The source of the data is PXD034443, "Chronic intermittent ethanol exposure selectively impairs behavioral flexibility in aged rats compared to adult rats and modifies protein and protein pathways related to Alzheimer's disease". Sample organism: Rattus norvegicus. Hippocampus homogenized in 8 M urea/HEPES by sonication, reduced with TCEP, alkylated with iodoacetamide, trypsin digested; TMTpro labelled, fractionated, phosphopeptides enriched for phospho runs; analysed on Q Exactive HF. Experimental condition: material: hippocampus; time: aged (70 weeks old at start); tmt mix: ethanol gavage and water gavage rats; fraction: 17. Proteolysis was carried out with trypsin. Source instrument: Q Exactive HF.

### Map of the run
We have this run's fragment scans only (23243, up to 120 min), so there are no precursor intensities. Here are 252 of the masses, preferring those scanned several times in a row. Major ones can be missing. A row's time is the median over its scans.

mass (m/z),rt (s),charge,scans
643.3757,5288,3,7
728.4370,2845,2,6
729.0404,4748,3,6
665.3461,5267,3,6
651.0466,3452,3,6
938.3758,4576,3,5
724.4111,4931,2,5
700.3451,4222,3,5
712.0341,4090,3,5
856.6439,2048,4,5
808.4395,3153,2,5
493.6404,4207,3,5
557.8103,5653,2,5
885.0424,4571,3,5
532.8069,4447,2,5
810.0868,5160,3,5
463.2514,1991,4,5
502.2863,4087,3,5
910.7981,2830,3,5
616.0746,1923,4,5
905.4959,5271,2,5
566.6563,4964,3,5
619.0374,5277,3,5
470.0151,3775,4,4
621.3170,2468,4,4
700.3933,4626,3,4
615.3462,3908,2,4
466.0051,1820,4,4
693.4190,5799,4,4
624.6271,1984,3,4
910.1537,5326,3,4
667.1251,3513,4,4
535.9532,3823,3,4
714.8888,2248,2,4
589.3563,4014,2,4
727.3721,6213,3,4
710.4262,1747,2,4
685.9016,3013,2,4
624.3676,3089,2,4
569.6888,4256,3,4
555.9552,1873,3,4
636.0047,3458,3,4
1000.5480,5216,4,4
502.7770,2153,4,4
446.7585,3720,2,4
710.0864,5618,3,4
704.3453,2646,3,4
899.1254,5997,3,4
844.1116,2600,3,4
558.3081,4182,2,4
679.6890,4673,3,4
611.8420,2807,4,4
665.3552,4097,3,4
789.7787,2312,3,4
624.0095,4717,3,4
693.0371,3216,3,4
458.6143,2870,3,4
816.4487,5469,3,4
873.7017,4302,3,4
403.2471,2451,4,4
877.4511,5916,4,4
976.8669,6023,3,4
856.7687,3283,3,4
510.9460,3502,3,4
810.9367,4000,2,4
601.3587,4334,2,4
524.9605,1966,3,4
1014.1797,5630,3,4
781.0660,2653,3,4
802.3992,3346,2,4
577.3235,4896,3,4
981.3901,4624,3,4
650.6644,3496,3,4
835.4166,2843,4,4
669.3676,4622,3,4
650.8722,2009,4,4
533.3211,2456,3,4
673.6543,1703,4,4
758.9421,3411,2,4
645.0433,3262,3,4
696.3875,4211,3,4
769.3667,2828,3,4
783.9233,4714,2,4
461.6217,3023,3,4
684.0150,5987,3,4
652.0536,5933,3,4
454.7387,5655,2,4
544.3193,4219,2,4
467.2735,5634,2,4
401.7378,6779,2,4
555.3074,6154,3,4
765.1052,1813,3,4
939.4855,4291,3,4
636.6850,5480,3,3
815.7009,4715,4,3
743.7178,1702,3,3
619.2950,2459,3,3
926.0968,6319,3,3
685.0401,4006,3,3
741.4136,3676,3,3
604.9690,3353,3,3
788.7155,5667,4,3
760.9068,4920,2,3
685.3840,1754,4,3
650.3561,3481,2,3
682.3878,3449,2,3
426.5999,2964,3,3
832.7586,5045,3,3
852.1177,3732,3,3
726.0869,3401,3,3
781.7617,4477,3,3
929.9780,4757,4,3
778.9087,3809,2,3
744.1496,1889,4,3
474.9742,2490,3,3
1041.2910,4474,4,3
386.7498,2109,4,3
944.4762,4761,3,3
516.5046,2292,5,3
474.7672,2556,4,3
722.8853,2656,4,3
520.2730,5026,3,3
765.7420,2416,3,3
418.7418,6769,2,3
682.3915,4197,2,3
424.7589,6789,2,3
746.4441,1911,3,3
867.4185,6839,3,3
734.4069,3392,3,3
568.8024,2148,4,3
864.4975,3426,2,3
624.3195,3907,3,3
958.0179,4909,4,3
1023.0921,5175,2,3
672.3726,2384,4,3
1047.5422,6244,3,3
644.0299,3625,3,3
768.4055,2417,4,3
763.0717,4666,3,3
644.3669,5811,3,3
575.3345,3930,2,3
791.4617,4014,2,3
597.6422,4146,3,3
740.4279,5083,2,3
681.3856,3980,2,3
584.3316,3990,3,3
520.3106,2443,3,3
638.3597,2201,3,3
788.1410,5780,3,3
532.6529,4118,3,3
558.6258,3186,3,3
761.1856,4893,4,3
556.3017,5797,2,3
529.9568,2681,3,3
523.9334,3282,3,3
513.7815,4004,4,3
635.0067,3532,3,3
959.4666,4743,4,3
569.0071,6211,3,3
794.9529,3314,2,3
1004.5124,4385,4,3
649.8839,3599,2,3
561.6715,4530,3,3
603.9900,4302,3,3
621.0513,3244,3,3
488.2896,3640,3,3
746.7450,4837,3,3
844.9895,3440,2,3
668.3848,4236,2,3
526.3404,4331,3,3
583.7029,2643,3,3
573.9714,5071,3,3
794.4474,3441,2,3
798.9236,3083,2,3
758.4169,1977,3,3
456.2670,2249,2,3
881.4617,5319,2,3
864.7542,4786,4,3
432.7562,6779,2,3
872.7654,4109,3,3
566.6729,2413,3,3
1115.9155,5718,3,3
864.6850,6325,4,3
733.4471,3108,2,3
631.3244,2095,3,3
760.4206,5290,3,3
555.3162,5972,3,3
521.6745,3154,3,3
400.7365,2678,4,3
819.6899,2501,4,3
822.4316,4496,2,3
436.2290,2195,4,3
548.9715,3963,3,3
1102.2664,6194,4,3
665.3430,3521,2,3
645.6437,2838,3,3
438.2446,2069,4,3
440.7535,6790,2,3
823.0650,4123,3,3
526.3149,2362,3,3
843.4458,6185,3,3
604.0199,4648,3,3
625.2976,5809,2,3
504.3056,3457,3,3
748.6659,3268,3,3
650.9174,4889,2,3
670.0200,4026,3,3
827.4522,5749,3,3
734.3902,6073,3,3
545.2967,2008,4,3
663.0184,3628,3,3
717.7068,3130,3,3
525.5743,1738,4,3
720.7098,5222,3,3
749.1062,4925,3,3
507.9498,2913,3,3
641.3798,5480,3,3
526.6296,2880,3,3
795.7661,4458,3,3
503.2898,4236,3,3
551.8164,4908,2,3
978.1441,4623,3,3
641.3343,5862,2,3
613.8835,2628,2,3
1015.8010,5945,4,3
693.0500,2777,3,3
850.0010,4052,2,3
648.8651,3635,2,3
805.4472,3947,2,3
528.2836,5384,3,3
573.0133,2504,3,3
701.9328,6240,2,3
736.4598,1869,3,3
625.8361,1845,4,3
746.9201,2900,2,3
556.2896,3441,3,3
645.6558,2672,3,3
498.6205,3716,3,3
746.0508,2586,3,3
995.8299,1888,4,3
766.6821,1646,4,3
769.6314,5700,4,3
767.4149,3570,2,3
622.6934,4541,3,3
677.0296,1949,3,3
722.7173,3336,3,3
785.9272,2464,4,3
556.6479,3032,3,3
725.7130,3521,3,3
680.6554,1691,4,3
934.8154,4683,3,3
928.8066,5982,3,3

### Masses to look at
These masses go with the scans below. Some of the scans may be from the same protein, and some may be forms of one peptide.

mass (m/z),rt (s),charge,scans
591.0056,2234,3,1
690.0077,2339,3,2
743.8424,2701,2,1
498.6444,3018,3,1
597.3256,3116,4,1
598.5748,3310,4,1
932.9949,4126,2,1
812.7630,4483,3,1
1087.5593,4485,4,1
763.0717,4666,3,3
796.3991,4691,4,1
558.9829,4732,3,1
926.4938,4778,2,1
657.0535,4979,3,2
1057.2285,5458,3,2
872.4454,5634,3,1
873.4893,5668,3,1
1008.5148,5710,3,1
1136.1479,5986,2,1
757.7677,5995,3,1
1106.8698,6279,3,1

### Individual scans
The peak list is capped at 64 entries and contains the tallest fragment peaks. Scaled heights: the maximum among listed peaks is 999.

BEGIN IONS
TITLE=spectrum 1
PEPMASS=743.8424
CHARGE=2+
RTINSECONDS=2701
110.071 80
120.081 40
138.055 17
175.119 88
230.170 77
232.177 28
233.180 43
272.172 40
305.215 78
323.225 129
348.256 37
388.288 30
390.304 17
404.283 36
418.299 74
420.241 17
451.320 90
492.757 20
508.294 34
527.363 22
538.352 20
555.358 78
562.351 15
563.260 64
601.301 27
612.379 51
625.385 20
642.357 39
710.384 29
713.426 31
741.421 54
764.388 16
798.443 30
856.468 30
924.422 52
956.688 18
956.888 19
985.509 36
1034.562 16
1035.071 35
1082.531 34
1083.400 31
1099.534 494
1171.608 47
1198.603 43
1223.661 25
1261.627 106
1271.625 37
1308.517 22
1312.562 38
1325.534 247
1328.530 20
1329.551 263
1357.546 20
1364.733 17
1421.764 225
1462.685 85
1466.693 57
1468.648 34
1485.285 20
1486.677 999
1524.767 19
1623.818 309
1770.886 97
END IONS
ID: (tmtpro)-VNC(cam)MDC(cam)LDR - 0.90
Matched peaks:
* 1486.677 = parent+
* 175.119 = y1+
* 305.215 = cleaved tag
* 563.260 = y4+
* 924.422 = b5+
* 1312.562 = b8+
* 404.283 = b1+
* 1083.400 = y8+

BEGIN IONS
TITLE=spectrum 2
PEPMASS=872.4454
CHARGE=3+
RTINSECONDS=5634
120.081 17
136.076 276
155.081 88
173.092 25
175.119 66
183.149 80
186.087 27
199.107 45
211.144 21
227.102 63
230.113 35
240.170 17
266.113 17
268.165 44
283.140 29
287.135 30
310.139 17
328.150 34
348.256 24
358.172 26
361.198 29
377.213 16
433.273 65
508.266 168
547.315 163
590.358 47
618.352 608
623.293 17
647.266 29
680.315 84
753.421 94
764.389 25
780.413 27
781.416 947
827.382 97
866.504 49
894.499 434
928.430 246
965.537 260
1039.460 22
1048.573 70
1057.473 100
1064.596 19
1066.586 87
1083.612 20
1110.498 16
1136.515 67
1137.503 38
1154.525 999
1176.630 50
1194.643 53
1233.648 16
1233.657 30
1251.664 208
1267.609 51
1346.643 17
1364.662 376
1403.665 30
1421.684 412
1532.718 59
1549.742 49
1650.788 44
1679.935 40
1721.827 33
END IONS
ID: (tmtpro)-QNAYIATQGPLPETFGDFWR - 0.99
Matched peaks:
* 1154.525 = y9+
* 781.416 = b4+
* 618.352 = b3+
* 894.499 = b5+
* 1421.684 = y12+
* 1364.662 = y11+
* 136.076 = imm(Y)
* 965.537 = b6+
* 928.430 = y7+
* 1251.664 = b9+
* 508.266 = y3+
* 547.315 = b2+
* 1057.473 = y8+
* 827.382 = y6+
* 753.421 = a4+
* 155.081 = internal GP
* 1066.586 = b7+
* 680.315 = y5+
* 183.149 = internal PL-CO
* 1048.573 = b7-H2O+
* 1136.515 = y9-H2O+
* 175.119 = y1+
* 433.273 = b1+
* 227.102 = internal PE
* 1532.718 = y13-NH3+
* 1194.643 = b8+
* 1267.609 = y10+
* 1176.630 = b8-H2O+
* 866.504 = a5+
* 1549.742 = y13+
* 590.358 = a3+
* 199.107 = internal PE-CO
* 1650.788 = y14+
* 268.165 = internal GPL
* 1137.503 = y9-NH3+
* 230.113 = internal TQ
* 328.150 = internal PET
* 1721.827 = y15+
* 1233.657 = b9-H2O+
* 1403.665 = y12-H2O+
* 287.135 = internal TQG
* 647.266 = internal PETFGD
* 283.140 = internal QGP
* 361.198 = y2+
* 186.087 = internal NA
* 358.172 = internal ATQG
* 764.389 = b4-NH3+
* 173.092 = internal AT
* 1039.460 = y8-H2O+
* 211.144 = internal PL
* 623.293 = y4+
* 1346.643 = y11-H2O+
* 120.081 = imm(F)
* 310.139 = internal PET-H2O

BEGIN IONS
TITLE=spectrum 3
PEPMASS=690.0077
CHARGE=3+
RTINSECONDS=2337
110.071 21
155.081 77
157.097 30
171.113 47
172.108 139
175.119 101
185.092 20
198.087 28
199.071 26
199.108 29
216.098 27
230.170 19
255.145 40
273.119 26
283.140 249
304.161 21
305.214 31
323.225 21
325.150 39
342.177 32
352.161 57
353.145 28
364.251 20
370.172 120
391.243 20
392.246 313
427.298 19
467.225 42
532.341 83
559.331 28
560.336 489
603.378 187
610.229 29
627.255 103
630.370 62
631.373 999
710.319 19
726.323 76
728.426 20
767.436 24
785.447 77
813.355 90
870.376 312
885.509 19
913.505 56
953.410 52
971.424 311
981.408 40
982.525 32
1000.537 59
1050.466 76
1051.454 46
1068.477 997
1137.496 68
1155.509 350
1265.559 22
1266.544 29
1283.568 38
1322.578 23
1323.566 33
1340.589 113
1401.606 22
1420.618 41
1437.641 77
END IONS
ID: (tmtpro)-SPAAPGQSPTGSVC(cam)YER - 0.99
Matched peaks:
* 631.373 = b4+
* 1068.477 = y9+
* 560.336 = b3+
* 1155.509 = y10+
* 392.246 = b1+
* 870.376 = y7+
* 971.424 = y8+
* 283.140 = internal PGQ
* 603.378 = a4+
* 370.172 = internal PGQS
* 1340.589 = y12+
* 627.255 = y4+
* 175.119 = y1+
* 813.355 = y6+
* 532.341 = a3+
* 155.081 = internal PG
* 785.447 = b6+
* 1437.641 = y13+
* 726.323 = y5+
* 1050.466 = y9-H2O+
* 1137.496 = y10-H2O+
* 1000.537 = b8+
* 913.505 = b7+
* 953.410 = y8-H2O+
* 171.113 = internal PT-CO
* 1051.454 = y9-NH3+
* 467.225 = y3+
* 1420.618 = y13-NH3+
* 1283.568 = y11+
* 1323.566 = y12-NH3+
* 982.525 = b8-H2O+
* 305.214 = cleaved tag
* 157.097 = internal SP-CO
* 199.108 = internal PT
* 1266.544 = y11-NH3+
* 610.229 = y4-NH3+
* 198.087 = internal QS-H2O
* 216.098 = internal QS
* 273.119 = internal GQS
* 767.436 = b6-H2O+
* 1322.578 = y12-H2O+
* 1265.559 = y11-H2O+
* 304.161 = y2+
* 364.251 = a1+
* 728.426 = b5+
* 185.092 = internal SP
* 885.509 = a7+
* 710.319 = y13-H2O++

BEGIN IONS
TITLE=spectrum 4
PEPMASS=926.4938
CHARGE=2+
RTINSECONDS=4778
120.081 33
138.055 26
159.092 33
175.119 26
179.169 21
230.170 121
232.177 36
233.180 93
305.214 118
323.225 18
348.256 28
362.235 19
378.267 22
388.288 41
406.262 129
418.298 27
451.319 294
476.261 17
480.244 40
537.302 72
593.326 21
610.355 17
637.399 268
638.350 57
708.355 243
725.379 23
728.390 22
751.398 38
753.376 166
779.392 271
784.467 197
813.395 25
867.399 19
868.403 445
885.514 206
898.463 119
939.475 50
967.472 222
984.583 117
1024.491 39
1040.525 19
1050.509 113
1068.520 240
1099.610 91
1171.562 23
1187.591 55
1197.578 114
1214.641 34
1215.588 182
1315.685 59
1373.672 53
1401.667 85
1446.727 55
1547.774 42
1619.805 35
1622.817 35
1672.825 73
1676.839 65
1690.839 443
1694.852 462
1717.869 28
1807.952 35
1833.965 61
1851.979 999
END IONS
ID: (tmtpro)-TLSSMEDFWK(tmtpro) - 0.90
Matched peaks:
* 1851.979 = parent+
* 451.319 = y1+
* 637.399 = y2+
* 1068.520 = b7+
* 784.467 = y3+
* 1215.588 = b8+
* 406.262 = b1+
* 305.214 = cleaved tag
* 1197.578 = b8-H2O+
* 1050.509 = b7-H2O+
* 1401.667 = b9+
* 1187.591 = a8+
* 1446.727 = y9+
* 1373.672 = a9+
* 159.092 = imm(W)
* 120.081 = imm(F)
* 378.267 = a1+
* 1040.525 = a7+

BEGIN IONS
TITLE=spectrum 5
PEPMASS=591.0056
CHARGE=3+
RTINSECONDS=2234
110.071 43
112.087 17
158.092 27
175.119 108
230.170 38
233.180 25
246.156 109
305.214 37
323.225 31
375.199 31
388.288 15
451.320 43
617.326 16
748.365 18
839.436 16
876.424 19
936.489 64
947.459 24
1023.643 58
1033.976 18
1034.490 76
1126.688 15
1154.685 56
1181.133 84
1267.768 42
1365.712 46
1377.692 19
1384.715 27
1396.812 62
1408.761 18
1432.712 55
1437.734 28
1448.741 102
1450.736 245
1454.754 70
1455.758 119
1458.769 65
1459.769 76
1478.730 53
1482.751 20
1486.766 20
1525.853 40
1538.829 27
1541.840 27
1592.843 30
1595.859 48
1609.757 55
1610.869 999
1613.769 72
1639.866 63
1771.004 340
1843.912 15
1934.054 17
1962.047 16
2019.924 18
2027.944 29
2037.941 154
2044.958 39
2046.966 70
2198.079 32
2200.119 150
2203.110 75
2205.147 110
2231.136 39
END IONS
ID: (tmtpro)-K(tmtpro)SAQMLEEAR - 0.99
Matched peaks:
* 1771.004 = parent+
* 246.156 = y2+
* 175.119 = y1+
* 1034.490 = y9+
* 1396.812 = b7+
* 1023.643 = b4+
* 1154.685 = b5+
* 1267.768 = b6+
* 1525.853 = b8+
* 305.214 = cleaved tag
* 375.199 = y3+
* 158.092 = y1-NH3+
* 947.459 = y8+
* 876.424 = y7+
* 748.365 = y6+
* 112.087 = imm(R-NH3)
* 617.326 = y5+
* 1126.688 = a5+

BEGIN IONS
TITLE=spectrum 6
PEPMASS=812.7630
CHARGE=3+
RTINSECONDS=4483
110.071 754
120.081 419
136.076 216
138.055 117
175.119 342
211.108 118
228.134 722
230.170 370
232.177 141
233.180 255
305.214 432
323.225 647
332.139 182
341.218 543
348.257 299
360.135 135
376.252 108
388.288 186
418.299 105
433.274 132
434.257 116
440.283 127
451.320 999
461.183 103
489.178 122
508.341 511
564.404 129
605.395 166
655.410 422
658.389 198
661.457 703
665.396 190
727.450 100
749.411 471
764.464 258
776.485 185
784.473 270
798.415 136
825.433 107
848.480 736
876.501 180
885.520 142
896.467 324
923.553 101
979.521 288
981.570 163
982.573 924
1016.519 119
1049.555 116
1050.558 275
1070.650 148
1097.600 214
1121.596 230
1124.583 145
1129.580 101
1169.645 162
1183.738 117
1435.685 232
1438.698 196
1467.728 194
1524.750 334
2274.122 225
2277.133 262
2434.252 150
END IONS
ID: (tmtpro)-QSTQVMAASM(ox)SAFDPLK(tmtpro) - 0.99
Matched peaks:
* 451.320 = y1+
* 848.480 = b5+
* 661.457 = y3+
* 749.411 = b4+
* 305.214 = cleaved tag
* 120.081 = imm(F)
* 979.521 = b6+
* 1050.558 = b7+
* 1121.596 = b8+
* 776.485 = y4+
* 433.274 = b1+
* 564.404 = y2+
* 923.553 = y5+

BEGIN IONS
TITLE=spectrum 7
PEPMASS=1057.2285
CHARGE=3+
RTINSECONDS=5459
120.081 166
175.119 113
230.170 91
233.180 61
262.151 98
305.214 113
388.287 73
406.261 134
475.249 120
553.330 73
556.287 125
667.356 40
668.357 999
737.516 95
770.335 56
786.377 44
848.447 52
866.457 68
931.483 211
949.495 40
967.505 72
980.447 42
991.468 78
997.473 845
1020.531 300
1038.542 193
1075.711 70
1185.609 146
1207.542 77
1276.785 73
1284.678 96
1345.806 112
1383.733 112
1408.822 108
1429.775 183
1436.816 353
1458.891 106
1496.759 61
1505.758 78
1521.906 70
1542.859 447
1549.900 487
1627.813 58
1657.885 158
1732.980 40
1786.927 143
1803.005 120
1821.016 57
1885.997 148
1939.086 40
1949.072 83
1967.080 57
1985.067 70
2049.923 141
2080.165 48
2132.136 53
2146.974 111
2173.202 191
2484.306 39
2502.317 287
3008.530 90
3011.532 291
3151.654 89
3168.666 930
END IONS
ID: (tmtpro)-TFDPTTAFVVEDLK(tmtpro)PNTEYAFR - 0.99
Matched peaks:
* 668.357 = b3+
* 997.473 = y8+
* 1542.859 = y10+
* 1020.531 = b7-H2O+
* 2502.317 = y19+
* 1038.542 = b7+
* 2173.202 = b14+
* 1429.775 = y9+
* 120.081 = imm(F)
* 1657.885 = y11+
* 1885.997 = y13+
* 1185.609 = b8+
* 1786.927 = y12+
* 406.261 = b1+
* 556.287 = y4+
* 305.214 = cleaved tag
* 175.119 = y1+
* 1284.678 = b9+
* 553.330 = b2+
* 967.505 = b6+
* 1985.067 = y14+
* 866.457 = b5+
* 1627.813 = b12+
* 2132.136 = y15+
* 848.447 = b5-H2O+
* 786.377 = y6+
* 980.447 = y8-NH3+
* 949.495 = b6-H2O+
* 2484.306 = y19-H2O+

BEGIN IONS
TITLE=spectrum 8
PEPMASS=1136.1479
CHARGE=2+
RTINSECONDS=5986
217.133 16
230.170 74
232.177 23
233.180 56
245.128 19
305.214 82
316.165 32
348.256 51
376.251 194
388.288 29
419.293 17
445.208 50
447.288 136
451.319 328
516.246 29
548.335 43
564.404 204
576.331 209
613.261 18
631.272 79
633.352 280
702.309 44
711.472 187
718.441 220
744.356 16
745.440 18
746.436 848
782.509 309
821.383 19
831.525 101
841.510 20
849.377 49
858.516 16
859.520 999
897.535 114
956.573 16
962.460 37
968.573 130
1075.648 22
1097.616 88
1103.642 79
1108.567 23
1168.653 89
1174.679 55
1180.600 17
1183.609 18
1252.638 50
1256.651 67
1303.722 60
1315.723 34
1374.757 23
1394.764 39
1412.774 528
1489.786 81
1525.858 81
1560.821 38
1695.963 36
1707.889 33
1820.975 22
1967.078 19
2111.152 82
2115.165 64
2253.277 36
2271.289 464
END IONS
ID: (tmtpro)-AAEGLLPFAEADAFLK(tmtpro) - 0.99
Matched peaks:
* 859.520 = b6+
* 746.436 = b5+
* 1412.774 = y10+
* 2271.289 = parent+
* 451.319 = y1+
* 782.509 = y4+
* 633.352 = b4+
* 718.441 = a5+
* 576.331 = b3+
* 564.404 = y2+
* 376.251 = b1+
* 711.472 = y3+
* 447.288 = b2+
* 968.573 = y6+
* 897.535 = y5+
* 831.525 = a6+
* 1168.653 = y8+
* 1097.616 = y7+
* 305.214 = cleaved tag
* 1525.858 = y11+
* 1489.786 = b12+
* 1103.642 = b8+
* 631.272 = internal PFAEAD
* 1303.722 = b10+
* 1174.679 = b9+
* 348.256 = a1+
* 445.208 = internal PFAE
* 548.335 = a3+
* 1394.764 = y10-H2O+
* 1560.821 = b13+
* 1695.963 = y13+
* 1315.723 = y9+
* 1707.889 = b14+
* 316.165 = internal PFA
* 516.246 = internal PFAEA
* 1374.757 = b11+
* 1820.975 = b15+
* 1075.648 = a8+
* 841.510 = b6-H2O+
* 245.128 = internal PF
* 419.293 = a2+
* 217.133 = internal PF-CO
* 956.573 = b7+

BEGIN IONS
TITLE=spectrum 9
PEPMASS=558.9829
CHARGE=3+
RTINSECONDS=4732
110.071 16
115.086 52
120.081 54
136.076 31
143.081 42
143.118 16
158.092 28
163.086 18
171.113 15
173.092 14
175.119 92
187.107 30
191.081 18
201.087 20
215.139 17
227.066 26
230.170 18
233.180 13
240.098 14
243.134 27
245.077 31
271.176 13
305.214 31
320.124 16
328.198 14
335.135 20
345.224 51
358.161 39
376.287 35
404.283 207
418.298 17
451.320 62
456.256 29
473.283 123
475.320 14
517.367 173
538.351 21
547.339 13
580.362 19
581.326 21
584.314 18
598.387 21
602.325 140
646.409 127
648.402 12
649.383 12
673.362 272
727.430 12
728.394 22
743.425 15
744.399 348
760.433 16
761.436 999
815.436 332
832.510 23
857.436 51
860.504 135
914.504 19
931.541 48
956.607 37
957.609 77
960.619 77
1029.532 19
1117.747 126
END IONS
ID: (tmtpro)-VLEDVAAAEQGLR - 0.99
Matched peaks:
* 761.436 = b4+
* 744.399 = y7+
* 815.436 = y8+
* 673.362 = y6+
* 404.283 = b1+
* 517.367 = b2+
* 602.325 = y5+
* 860.504 = b5+
* 646.409 = b3+
* 473.283 = y4+
* 175.119 = y1+
* 115.086 = internal AA-CO
* 345.224 = y3+
* 931.541 = b6+
* 143.081 = internal AA
* 358.161 = internal LED
* 376.287 = a1+
* 245.077 = internal ED
* 305.214 = cleaved tag
* 456.256 = y4-NH3+
* 158.092 = y1-NH3+
* 243.134 = internal LE
* 227.066 = internal ED-H2O
* 832.510 = a5+
* 201.087 = internal AE
* 914.504 = y9+
* 1029.532 = y10+
* 584.314 = y5-H2O+
* 215.139 = internal LE-CO
* 143.118 = internal VA-CO
* 171.113 = internal VA
* 743.425 = b4-H2O+
* 173.092 = internal AE-CO
* 328.198 = y3-NH3+
* 271.176 = y2-NH3+

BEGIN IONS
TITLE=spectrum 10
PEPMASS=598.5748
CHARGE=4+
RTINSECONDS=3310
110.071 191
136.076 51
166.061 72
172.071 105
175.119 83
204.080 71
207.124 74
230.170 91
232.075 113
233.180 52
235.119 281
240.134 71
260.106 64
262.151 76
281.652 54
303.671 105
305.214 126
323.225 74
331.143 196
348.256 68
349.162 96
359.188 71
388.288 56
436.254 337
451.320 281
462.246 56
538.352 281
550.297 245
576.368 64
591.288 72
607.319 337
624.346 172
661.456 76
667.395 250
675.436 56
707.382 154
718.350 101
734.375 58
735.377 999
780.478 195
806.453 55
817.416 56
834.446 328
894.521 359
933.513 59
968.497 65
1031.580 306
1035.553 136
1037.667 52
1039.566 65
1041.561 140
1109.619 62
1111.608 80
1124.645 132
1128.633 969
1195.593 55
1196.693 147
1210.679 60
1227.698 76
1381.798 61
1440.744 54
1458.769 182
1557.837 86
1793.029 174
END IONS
ID: (tmtpro)-MNGQVVC(cam)AVPHNLESK(tmtpro) - 0.99
Matched peaks:
* 735.377 = b4+
* 1128.633 = y7+
* 894.521 = y5+
* 607.319 = b3+
* 436.254 = b1+
* 834.446 = b5+
* 1031.580 = y6+
* 451.320 = y1+
* 538.352 = y2+
* 235.119 = internal PH
* 667.395 = y3+
* 550.297 = b2+
* 331.143 = internal VC(cam)A
* 780.478 = y4+
* 110.071 = imm(H)
* 1458.769 = y10+
* 707.382 = a4+
* 305.214 = cleaved tag
* 232.075 = internal C(cam)A
* 172.071 = internal NG
* 718.350 = b4-NH3+
* 349.162 = internal PHN
* 1557.837 = y11+
* 1111.608 = y7-NH3+
* 1227.698 = y8+
* 207.124 = internal PH-CO
* 591.288 = internal PHNLE
* 204.080 = internal C(cam)A-CO
* 260.106 = internal VC(cam)
* 1210.679 = y8-NH3+
* 933.513 = b6+
* 462.246 = internal PHNL
* 817.416 = b5-NH3+
* 806.453 = a5+

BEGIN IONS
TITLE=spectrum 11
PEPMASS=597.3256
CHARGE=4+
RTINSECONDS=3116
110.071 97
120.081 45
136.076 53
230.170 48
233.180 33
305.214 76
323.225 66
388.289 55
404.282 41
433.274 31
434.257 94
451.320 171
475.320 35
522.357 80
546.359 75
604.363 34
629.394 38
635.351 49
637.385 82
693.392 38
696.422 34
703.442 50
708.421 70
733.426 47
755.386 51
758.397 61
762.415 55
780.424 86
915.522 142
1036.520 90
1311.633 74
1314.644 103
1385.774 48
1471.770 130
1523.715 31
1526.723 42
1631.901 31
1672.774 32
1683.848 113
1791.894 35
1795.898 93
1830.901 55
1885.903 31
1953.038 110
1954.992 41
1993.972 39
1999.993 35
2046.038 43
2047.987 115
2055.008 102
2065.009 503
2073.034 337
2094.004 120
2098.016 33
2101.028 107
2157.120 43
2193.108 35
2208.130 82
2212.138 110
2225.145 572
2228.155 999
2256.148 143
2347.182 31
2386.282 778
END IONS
ID: (tmtpro)-ELRPDGTLNQVEGEAK(tmtpro) with a sodium ion in place of a proton (+21.982 Da); the site is not settled - 0.40; or other - 0.60
Matched peaks:
* 2386.282 = parent+
* 451.320 = y1+
* 915.522 = b5+
* 1471.770 = y11+
* 1683.848 = y13+
* 1953.038 = y15+
* 434.257 = b1+
* 522.357 = y2+
* 305.214 = cleaved tag
* 708.421 = y4+
* 703.442 = b3+

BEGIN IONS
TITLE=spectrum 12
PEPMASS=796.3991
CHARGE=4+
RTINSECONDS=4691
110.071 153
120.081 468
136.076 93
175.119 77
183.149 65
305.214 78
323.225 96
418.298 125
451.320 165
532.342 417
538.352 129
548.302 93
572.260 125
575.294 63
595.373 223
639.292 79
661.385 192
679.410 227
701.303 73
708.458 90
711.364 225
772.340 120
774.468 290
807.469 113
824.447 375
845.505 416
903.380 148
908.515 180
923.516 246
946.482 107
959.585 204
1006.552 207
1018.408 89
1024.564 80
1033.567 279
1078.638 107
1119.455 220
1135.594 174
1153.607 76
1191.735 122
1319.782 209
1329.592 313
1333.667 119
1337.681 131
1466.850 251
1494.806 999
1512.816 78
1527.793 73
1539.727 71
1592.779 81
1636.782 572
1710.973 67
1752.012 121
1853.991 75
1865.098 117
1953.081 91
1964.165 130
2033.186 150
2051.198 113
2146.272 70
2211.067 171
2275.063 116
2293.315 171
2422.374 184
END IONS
ID: (tmtpro)-INFQTPGM(ox)LSHPPIPITDMAEHMER - 0.98
Matched peaks:
* 1636.782 = y14+
* 120.081 = imm(F)
* 532.342 = b2+
* 1329.592 = y11+
* 679.410 = b3+
* 1119.455 = y9+
* 908.515 = b5+
* 2211.067 = y20-CH4SO+
* 110.071 = imm(H)
* 903.380 = y7+
* 418.298 = b1+
* 572.260 = y4+
* 772.340 = y6+
* 2275.063 = y20+
* 807.469 = b4+
* 1018.408 = y8+
* 639.292 = internal PGM(ox)LSH
* 305.214 = cleaved tag
* 175.119 = y1+
* 1853.991 = b14+
* 701.303 = y5+
* 1539.727 = y13+

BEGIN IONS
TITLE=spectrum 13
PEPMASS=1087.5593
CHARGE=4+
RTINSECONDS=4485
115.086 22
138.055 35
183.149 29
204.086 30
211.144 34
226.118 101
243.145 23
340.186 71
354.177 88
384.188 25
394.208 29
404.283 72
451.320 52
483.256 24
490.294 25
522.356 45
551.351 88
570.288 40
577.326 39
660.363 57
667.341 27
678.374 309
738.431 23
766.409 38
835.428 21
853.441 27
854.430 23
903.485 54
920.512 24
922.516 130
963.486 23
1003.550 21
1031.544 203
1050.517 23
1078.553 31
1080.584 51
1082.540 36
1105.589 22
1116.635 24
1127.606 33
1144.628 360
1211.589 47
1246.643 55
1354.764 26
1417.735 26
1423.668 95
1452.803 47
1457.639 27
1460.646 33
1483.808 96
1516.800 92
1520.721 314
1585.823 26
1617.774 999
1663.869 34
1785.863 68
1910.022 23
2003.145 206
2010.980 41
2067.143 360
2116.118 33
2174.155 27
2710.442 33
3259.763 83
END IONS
ID: (tmtpro)-NASTPQQLPLEPVSPTGQVSPQPAPPPDEC(cam)PSSEAK(tmtpro) at M+1 - 0.99
Matched peaks:
* 1617.774 = y12+
* 1144.628 = b8+
* 1520.721 = y11+
* 678.374 = b4+
* 1031.544 = b7+
* 922.516 = y6+
* 226.118 = internal PQ
* 1483.808 = b11+
* 1423.668 = y10+
* 354.177 = internal PQQ
* 340.186 = internal PLE
* 1785.863 = y14+
* 660.363 = b4-H2O+
* 903.485 = b6+
* 451.320 = y1+
* 1211.589 = y8+
* 522.356 = y2+
* 2010.980 = y16+
* 570.288 = internal PTGQVS
* 577.326 = b3+
* 1082.540 = y7+
* 211.144 = internal LP
* 1127.606 = b8-NH3+
* 183.149 = internal LP-CO
* 394.208 = internal PQPA
* 1354.764 = b10+
* 384.188 = internal PTGQ
* 490.294 = b2+
* 483.256 = internal PTGQV
* 1116.635 = a8+
* 738.431 = y4+
* 1003.550 = a7+

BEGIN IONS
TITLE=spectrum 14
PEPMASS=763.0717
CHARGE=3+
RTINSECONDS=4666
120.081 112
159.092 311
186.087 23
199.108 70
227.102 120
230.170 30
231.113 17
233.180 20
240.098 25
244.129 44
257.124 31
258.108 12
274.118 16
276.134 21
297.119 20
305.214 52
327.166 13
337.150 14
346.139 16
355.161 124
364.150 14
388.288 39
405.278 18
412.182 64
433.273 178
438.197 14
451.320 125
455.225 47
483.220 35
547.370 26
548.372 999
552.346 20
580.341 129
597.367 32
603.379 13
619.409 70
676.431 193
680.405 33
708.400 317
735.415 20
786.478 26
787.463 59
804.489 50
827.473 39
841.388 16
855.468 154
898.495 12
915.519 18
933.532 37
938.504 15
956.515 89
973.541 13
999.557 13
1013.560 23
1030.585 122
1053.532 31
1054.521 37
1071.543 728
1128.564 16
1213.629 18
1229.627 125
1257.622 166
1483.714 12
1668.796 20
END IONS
ID: (tmtpro)-QFQFTDWPEQGAPK(tmtpro) - 0.99
Matched peaks:
* 548.372 = y2+
* 1071.543 = b6+
* 708.400 = b3+
* 159.092 = imm(W)
* 676.431 = y4+
* 433.273 = b1+
* 1257.622 = b7+
* 855.468 = b4+
* 580.341 = b2+
* 1229.627 = a7+
* 451.320 = y1+
* 355.161 = internal PEQ
* 1030.585 = y7+
* 227.102 = internal PE
* 120.081 = imm(F)
* 956.515 = b5+
* 199.108 = internal PE-CO
* 619.409 = y3+
* 412.182 = internal PEQG
* 787.463 = y5-NH3+
* 305.214 = cleaved tag
* 804.489 = y5+
* 827.473 = a4+
* 933.532 = y6+
* 1054.521 = b6-NH3+
* 483.220 = internal PEQGA
* 680.405 = a3+
* 1053.532 = b6-H2O+
* 257.124 = internal QGA
* 240.098 = internal EQ-H2O
* 186.087 = internal QG
* 1013.560 = y7-NH3+
* 276.134 = internal FQ
* 1668.796 = b11+
* 552.346 = a2+
* 915.519 = y6-H2O+
* 405.278 = a1+
* 346.139 = internal FTD-H2O
* 938.504 = b5-H2O+
* 337.150 = internal PEQ-H2O
* 364.150 = internal FTD
* 1483.714 = b9+
* 258.108 = internal EQ

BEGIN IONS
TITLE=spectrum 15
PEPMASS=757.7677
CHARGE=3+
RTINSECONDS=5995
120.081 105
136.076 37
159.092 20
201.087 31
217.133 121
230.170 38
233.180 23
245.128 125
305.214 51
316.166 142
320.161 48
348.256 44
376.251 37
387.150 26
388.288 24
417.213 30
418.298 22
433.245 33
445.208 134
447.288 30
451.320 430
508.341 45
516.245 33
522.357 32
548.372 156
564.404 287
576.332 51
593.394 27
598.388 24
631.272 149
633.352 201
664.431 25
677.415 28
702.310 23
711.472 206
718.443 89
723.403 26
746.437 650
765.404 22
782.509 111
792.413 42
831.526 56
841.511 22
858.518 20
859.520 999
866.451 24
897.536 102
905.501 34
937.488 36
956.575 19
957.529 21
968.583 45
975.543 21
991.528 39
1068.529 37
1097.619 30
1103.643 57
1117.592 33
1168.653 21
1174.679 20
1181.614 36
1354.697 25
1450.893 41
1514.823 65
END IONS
The same neutral mass as scan 8, in a different charge state and at about the same time. Shared peaks include scan 8's y1+, y2+, y3+, y4+, y5+, y6+, y7+ and y8+.
ID: (tmtpro)-AAEGLLPFAEADAFLK(tmtpro) - 0.99
Matched peaks:
* 859.520 = b6+
* 746.437 = b5+
* 451.320 = y1+
* 564.404 = y2+
* 711.472 = y3+
* 633.352 = b4+
* 631.272 = internal PFAEAD
* 316.166 = internal PFA
* 445.208 = internal PFAE
* 245.128 = internal PF
* 217.133 = internal PF-CO
* 782.509 = y4+
* 120.081 = imm(F)
* 897.536 = y5+
* 718.443 = a5+
* 1103.643 = b8+
* 831.526 = a6+
* 305.214 = cleaved tag
* 576.332 = b3+
* 968.583 = y6+
* 348.256 = a1+
* 376.251 = b1+
* 516.245 = internal PFAEA
* 201.087 = internal AE
* 1097.619 = y7+
* 447.288 = b2+
* 387.150 = internal AEAD
* 841.511 = b6-H2O+
* 1168.653 = y8+
* 1174.679 = b9+
* 956.575 = b7+

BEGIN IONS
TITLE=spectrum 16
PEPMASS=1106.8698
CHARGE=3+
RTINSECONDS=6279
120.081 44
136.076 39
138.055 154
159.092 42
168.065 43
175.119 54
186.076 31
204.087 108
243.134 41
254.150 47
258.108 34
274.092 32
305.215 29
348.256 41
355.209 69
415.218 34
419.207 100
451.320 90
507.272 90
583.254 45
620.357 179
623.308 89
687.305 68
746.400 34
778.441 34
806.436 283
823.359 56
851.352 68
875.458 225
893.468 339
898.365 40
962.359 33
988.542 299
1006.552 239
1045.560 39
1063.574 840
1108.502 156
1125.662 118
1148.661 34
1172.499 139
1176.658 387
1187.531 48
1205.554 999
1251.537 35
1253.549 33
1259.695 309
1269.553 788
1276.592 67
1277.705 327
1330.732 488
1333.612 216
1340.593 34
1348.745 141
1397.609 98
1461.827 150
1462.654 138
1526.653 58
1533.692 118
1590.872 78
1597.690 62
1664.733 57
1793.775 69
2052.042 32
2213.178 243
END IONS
ID: (tmtpro)-SDIWSLGITAIEMAEGAPPLC(cam)DMHPM(ox)R - 0.50; or (tmtpro)-SDLWSLGITAIEMAEGAPPLC(cam)DMHPM(ox)R - 0.50
Matched peaks under the best match:
* 1205.554 = y10-CH4SO+
* 1063.574 = b7+
* 1269.553 = y10+
* 1330.732 = b10-H2O+
* 1176.658 = b8+
* 893.468 = b5+
* 1277.705 = b9+
* 1259.695 = b9-H2O+
* 988.542 = b6-H2O+
* 806.436 = b4+
* 1006.552 = b6+
* 875.458 = b5-H2O+
* 1333.612 = y12-CH4SO+
* 620.357 = b3+
* 1108.502 = y9-CH4SO+
* 1461.827 = b11+
* 1348.745 = b10+
* 1172.499 = y9+
* 1462.654 = y13-CH4SO+
* 1533.692 = y14-CH4SO+
* 419.207 = y3+
* 1397.609 = y12+
* 507.272 = b2+
* 623.308 = y5-CH4SO+
* 1590.872 = b12+
* 1793.775 = y16-CH4SO+
* 355.209 = y3-CH4SO+
* 687.305 = y5+
* 1276.592 = y11-CH4SO+
* 1597.690 = y14+
* 1526.653 = y13+
* 1664.733 = y15-CH4SO+
* 175.119 = y1+
* 583.254 = internal PPLC(cam)D
* 159.092 = imm(W)
* 243.134 = internal IE
* 898.365 = y7-CH4SO+
* 1045.560 = b7-H2O+
* 1251.537 = y10-H2O+
* 415.218 = internal TAIE
* 1148.661 = a8+
* 258.108 = internal AEG
* 1340.593 = y11+
* 778.441 = a4+
* 962.359 = y7+
* 305.215 = cleaved tag

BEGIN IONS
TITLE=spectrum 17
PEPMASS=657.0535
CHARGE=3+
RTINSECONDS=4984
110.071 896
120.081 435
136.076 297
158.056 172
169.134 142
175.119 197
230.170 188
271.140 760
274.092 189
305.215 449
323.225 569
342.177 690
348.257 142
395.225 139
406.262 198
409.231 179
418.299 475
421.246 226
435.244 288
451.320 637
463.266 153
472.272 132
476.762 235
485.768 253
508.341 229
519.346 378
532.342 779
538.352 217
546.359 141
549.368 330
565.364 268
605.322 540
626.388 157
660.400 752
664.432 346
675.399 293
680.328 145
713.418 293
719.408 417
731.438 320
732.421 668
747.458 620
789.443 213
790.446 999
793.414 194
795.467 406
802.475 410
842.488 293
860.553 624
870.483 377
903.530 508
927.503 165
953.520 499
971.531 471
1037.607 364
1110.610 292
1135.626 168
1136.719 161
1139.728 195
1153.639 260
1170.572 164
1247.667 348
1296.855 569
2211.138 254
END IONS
ID: (tmtpro)-DANIALLELSSSK(tmtpro) - 0.90
Matched peaks:
* 451.320 = y1+
* 605.322 = b3+
* 305.215 = cleaved tag
* 538.352 = y2+
* 789.443 = b5+

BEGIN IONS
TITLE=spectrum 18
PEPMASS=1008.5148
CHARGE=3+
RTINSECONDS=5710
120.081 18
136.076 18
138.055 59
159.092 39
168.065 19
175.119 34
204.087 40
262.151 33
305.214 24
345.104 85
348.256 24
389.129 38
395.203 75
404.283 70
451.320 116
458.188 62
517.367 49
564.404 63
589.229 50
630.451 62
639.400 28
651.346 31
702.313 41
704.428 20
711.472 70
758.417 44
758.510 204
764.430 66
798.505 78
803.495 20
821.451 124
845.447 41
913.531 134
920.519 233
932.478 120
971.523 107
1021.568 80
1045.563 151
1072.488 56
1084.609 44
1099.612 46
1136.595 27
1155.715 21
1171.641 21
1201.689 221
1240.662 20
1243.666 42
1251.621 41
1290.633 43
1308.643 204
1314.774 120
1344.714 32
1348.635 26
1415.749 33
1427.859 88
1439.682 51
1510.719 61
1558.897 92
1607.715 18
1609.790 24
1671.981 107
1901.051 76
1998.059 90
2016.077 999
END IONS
ID: (tmtpro)-VILQPLEGIM(ox)GSDYIN(deam)ANYVDGYR at M+2 - 0.30; or (tmtpro)-VILQPLEGIM(ox)GSDYINAN(deam)YVDGYR at M+2 - 0.30; or other - 0.40
Matched peaks under the best match:
* 758.510 = b4+
* 1558.897 = b12+
* 395.203 = y3+
* 404.283 = b1+
* 630.451 = b3+
* 517.367 = b2+
* 175.119 = y1+
* 305.214 = cleaved tag
* 136.076 = imm(Y)

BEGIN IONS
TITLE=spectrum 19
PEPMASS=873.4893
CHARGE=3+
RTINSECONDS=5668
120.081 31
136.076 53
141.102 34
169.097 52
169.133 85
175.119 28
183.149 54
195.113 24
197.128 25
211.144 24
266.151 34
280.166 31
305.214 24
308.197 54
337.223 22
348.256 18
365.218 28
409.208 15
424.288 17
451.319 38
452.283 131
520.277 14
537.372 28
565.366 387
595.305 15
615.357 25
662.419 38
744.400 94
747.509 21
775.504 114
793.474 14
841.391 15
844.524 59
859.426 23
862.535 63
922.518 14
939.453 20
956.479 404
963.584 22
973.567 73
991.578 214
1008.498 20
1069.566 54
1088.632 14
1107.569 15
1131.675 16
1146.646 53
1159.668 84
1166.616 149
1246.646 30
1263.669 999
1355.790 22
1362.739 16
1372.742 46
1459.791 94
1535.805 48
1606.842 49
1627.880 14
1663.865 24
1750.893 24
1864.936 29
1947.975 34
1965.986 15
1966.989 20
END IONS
ID: (tmtpro)-FIPLSEPAPVPPIPN(deam)EQQLAR - 0.99
Matched peaks:
* 1263.669 = y11+
* 956.479 = y8+
* 565.366 = b2+
* 991.578 = b6+
* 1166.616 = y10+
* 452.283 = b1+
* 775.504 = b4+
* 1459.791 = y13+
* 744.400 = y6+
* 169.133 = internal PV-CO
* 1159.668 = b8+
* 973.567 = b6-H2O+
* 862.535 = b5+
* 844.524 = b5-H2O+
* 308.197 = internal PPI
* 183.149 = internal IP-CO
* 1069.566 = y9+
* 169.097 = internal PA
* 662.419 = b3+
* 141.102 = internal PA-CO
* 266.151 = internal PAP
* 120.081 = imm(F)
* 1246.646 = y11-NH3+
* 537.372 = a2+
* 365.218 = internal PAPV
* 175.119 = y1+
* 197.128 = internal PV
* 615.357 = y5+
* 211.144 = internal IP
* 305.214 = cleaved tag
* 195.113 = internal PP
* 859.426 = y7+
* 1355.790 = b10+
* 963.584 = a6+
* 747.509 = a4+
* 939.453 = y8-NH3+
* 424.288 = a1+
* 1131.675 = a8+
* 1362.739 = y12+
* 595.305 = internal PLSEPA
* 520.277 = internal PPIPN(deam)
* 1088.632 = b7+
* 1627.880 = y15+

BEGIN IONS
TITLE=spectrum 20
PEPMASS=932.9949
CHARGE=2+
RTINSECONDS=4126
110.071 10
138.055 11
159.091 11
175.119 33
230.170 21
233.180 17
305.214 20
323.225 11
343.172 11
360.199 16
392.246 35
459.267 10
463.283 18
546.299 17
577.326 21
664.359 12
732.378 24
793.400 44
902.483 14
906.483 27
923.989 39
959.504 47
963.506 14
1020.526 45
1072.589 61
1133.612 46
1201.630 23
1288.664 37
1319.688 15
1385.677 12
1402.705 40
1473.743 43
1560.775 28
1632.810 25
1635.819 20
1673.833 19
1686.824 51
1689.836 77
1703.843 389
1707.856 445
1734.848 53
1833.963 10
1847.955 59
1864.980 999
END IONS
ID: (tmtpro)-SANSELGGIWSVGQR - 0.99
Matched peaks:
* 1864.980 = parent+
* 1072.589 = y10+
* 959.504 = y9+
* 1133.612 = b9+
* 1020.526 = b8+
* 793.400 = b5+
* 1473.743 = y14+
* 1402.705 = y13+
* 923.989 = parent-H2O++
* 1288.664 = y12+
* 392.246 = b1+
* 175.119 = y1+
* 906.483 = b6+
* 732.378 = y6+
* 1201.630 = y11+
* 577.326 = b3+
* 305.214 = cleaved tag
* 1673.833 = b14-NH3+
* 463.283 = b2+
* 546.299 = y5+
* 360.199 = y3+
* 1319.688 = b10+
* 902.483 = y8+
* 963.506 = b7+
* 1385.677 = y13-NH3+
* 664.359 = b4+
* 343.172 = y3-NH3+
* 159.091 = imm(W)
* 459.267 = y4+

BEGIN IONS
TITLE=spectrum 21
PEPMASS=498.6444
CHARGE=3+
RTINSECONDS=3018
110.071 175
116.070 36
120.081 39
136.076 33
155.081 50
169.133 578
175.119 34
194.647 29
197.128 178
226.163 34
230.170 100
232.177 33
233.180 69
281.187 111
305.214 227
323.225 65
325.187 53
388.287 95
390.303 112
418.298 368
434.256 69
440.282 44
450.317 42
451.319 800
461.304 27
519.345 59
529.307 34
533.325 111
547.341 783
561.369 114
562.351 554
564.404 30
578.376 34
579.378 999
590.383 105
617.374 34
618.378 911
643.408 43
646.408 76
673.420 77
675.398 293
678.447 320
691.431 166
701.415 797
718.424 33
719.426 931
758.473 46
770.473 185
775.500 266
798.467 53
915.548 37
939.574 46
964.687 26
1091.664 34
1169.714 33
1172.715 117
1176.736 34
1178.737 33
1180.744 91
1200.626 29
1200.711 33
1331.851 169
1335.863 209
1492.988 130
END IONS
ID: (tmtpro)-LEATPVQK(tmtpro) - 0.99
Matched peaks:
* 579.378 = y2+
* 719.426 = b4+
* 618.378 = b3+
* 451.319 = y1+
* 701.415 = b4-H2O+
* 547.341 = b2+
* 169.133 = internal PV-CO
* 562.351 = y2-NH3+
* 418.298 = b1+
* 678.447 = y3+
* 775.500 = y4+
* 305.214 = cleaved tag
* 197.128 = internal PV
* 691.431 = a4+
* 561.369 = y2-H2O+
* 390.303 = a1+
* 590.383 = a3+
* 519.345 = a2+
* 325.187 = internal PVQ
* 798.467 = b5-H2O+
* 758.473 = y4-NH3+
* 915.548 = b6+
* 226.163 = y1++

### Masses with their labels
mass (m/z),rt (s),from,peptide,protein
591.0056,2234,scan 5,(tmtpro)-K(tmtpro)SAQMLEEAR,Erc1
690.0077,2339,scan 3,(tmtpro)-SPAAPGQSPTGSVC(cam)YER,Csde1
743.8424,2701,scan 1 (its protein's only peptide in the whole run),(tmtpro)-VNC(cam)MDC(cam)LDR,Inpp5f (rests on one peptide)
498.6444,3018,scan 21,(tmtpro)-LEATPVQK(tmtpro),Map7d1
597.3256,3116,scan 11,(tmtpro)-ELRPDGTLNQVEGEAK(tmtpro) + a sodium ion in place of a proton (+21.982 Da) (site open) (only a guess),"Apod, if the peptide is right"
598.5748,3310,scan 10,(tmtpro)-MNGQVVC(cam)AVPHNLESK(tmtpro),Csde1
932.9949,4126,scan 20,(tmtpro)-SANSELGGIWSVGQR,Cops8
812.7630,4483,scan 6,(tmtpro)-QSTQVMAASM(ox)SAFDPLK(tmtpro),Tfg
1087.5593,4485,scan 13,(tmtpro)-NASTPQQLPLEPVSPTGQVSPQPAPPPDEC(cam)PSSEAK(tmtpro) at M+1,Map7d1
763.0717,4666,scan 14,(tmtpro)-QFQFTDWPEQGAPK(tmtpro),Ptprs
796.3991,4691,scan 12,(tmtpro)-INFQTPGM(ox)LSHPPIPITDMAEHMER,Ptprs
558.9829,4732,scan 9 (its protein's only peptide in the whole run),(tmtpro)-VLEDVAAAEQGLR,Dapk3 (rests on one peptide)
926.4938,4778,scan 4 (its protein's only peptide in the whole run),(tmtpro)-TLSSMEDFWK(tmtpro),Pkd2 (rests on one peptide)
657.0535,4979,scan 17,(tmtpro)-DANIALLELSSSK(tmtpro),Erc1
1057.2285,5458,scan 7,(tmtpro)-TFDPTTAFVVEDLK(tmtpro)PNTEYAFR,Ptprs
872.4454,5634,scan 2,(tmtpro)-QNAYIATQGPLPETFGDFWR,Ptprs
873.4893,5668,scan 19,(tmtpro)-FIPLSEPAPVPPIPN(deam)EQQLAR,Cops8
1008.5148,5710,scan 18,(tmtpro)-VILQPLEGIM(ox)GSDYIN(deam)ANYVDGYR at M+2 (only a guess),"Ptprs, if the peptide is right"
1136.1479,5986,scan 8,(tmtpro)-AAEGLLPFAEADAFLK(tmtpro),Map7d1
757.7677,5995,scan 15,(tmtpro)-AAEGLLPFAEADAFLK(tmtpro),Map7d1
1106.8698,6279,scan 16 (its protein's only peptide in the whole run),(tmtpro)-SDIWSLGITAIEMAEGAPPLC(cam)DMHPM(ox)R (I or L uncertain),Mink1 (rests on one peptide)

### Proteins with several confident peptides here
- Scans 2, 7, 12 and 14: 4 peptides of Receptor-type tyrosine-protein phosphatase S (Ptprs, Q64605). These scans cover residues 559-580, 1319-1343, 1417-1436 and 1797-1810 of its 1907 residues. Scan 18 may belong here too.
- Scans 3 and 10: 2 peptides of Cold shock domain-containing protein E1 (Csde1, P18395). These scans cover residues 100-132 of its 798 residues.
- Scans 5 and 17: 2 peptides of ELKS/Rab6-interacting/CAST family member 1 (Erc1, Q811U3). These scans cover residues 782-791 and 871-883 of its 948 residues.
- Scans 8, 13, 15 and 21: 3 peptides of MAP7 domain-containing protein 1 (Map7d1, A0A8I5ZM56). These scans cover residues 59-94, 409-416 and 821-836 of its 849 residues.
- Scans 19 and 20: 2 peptides of COP9 signalosome complex subunit 8 (Cops8, Q6P4Z9). These scans cover residues 66-80 and 179-199 of its 209 residues.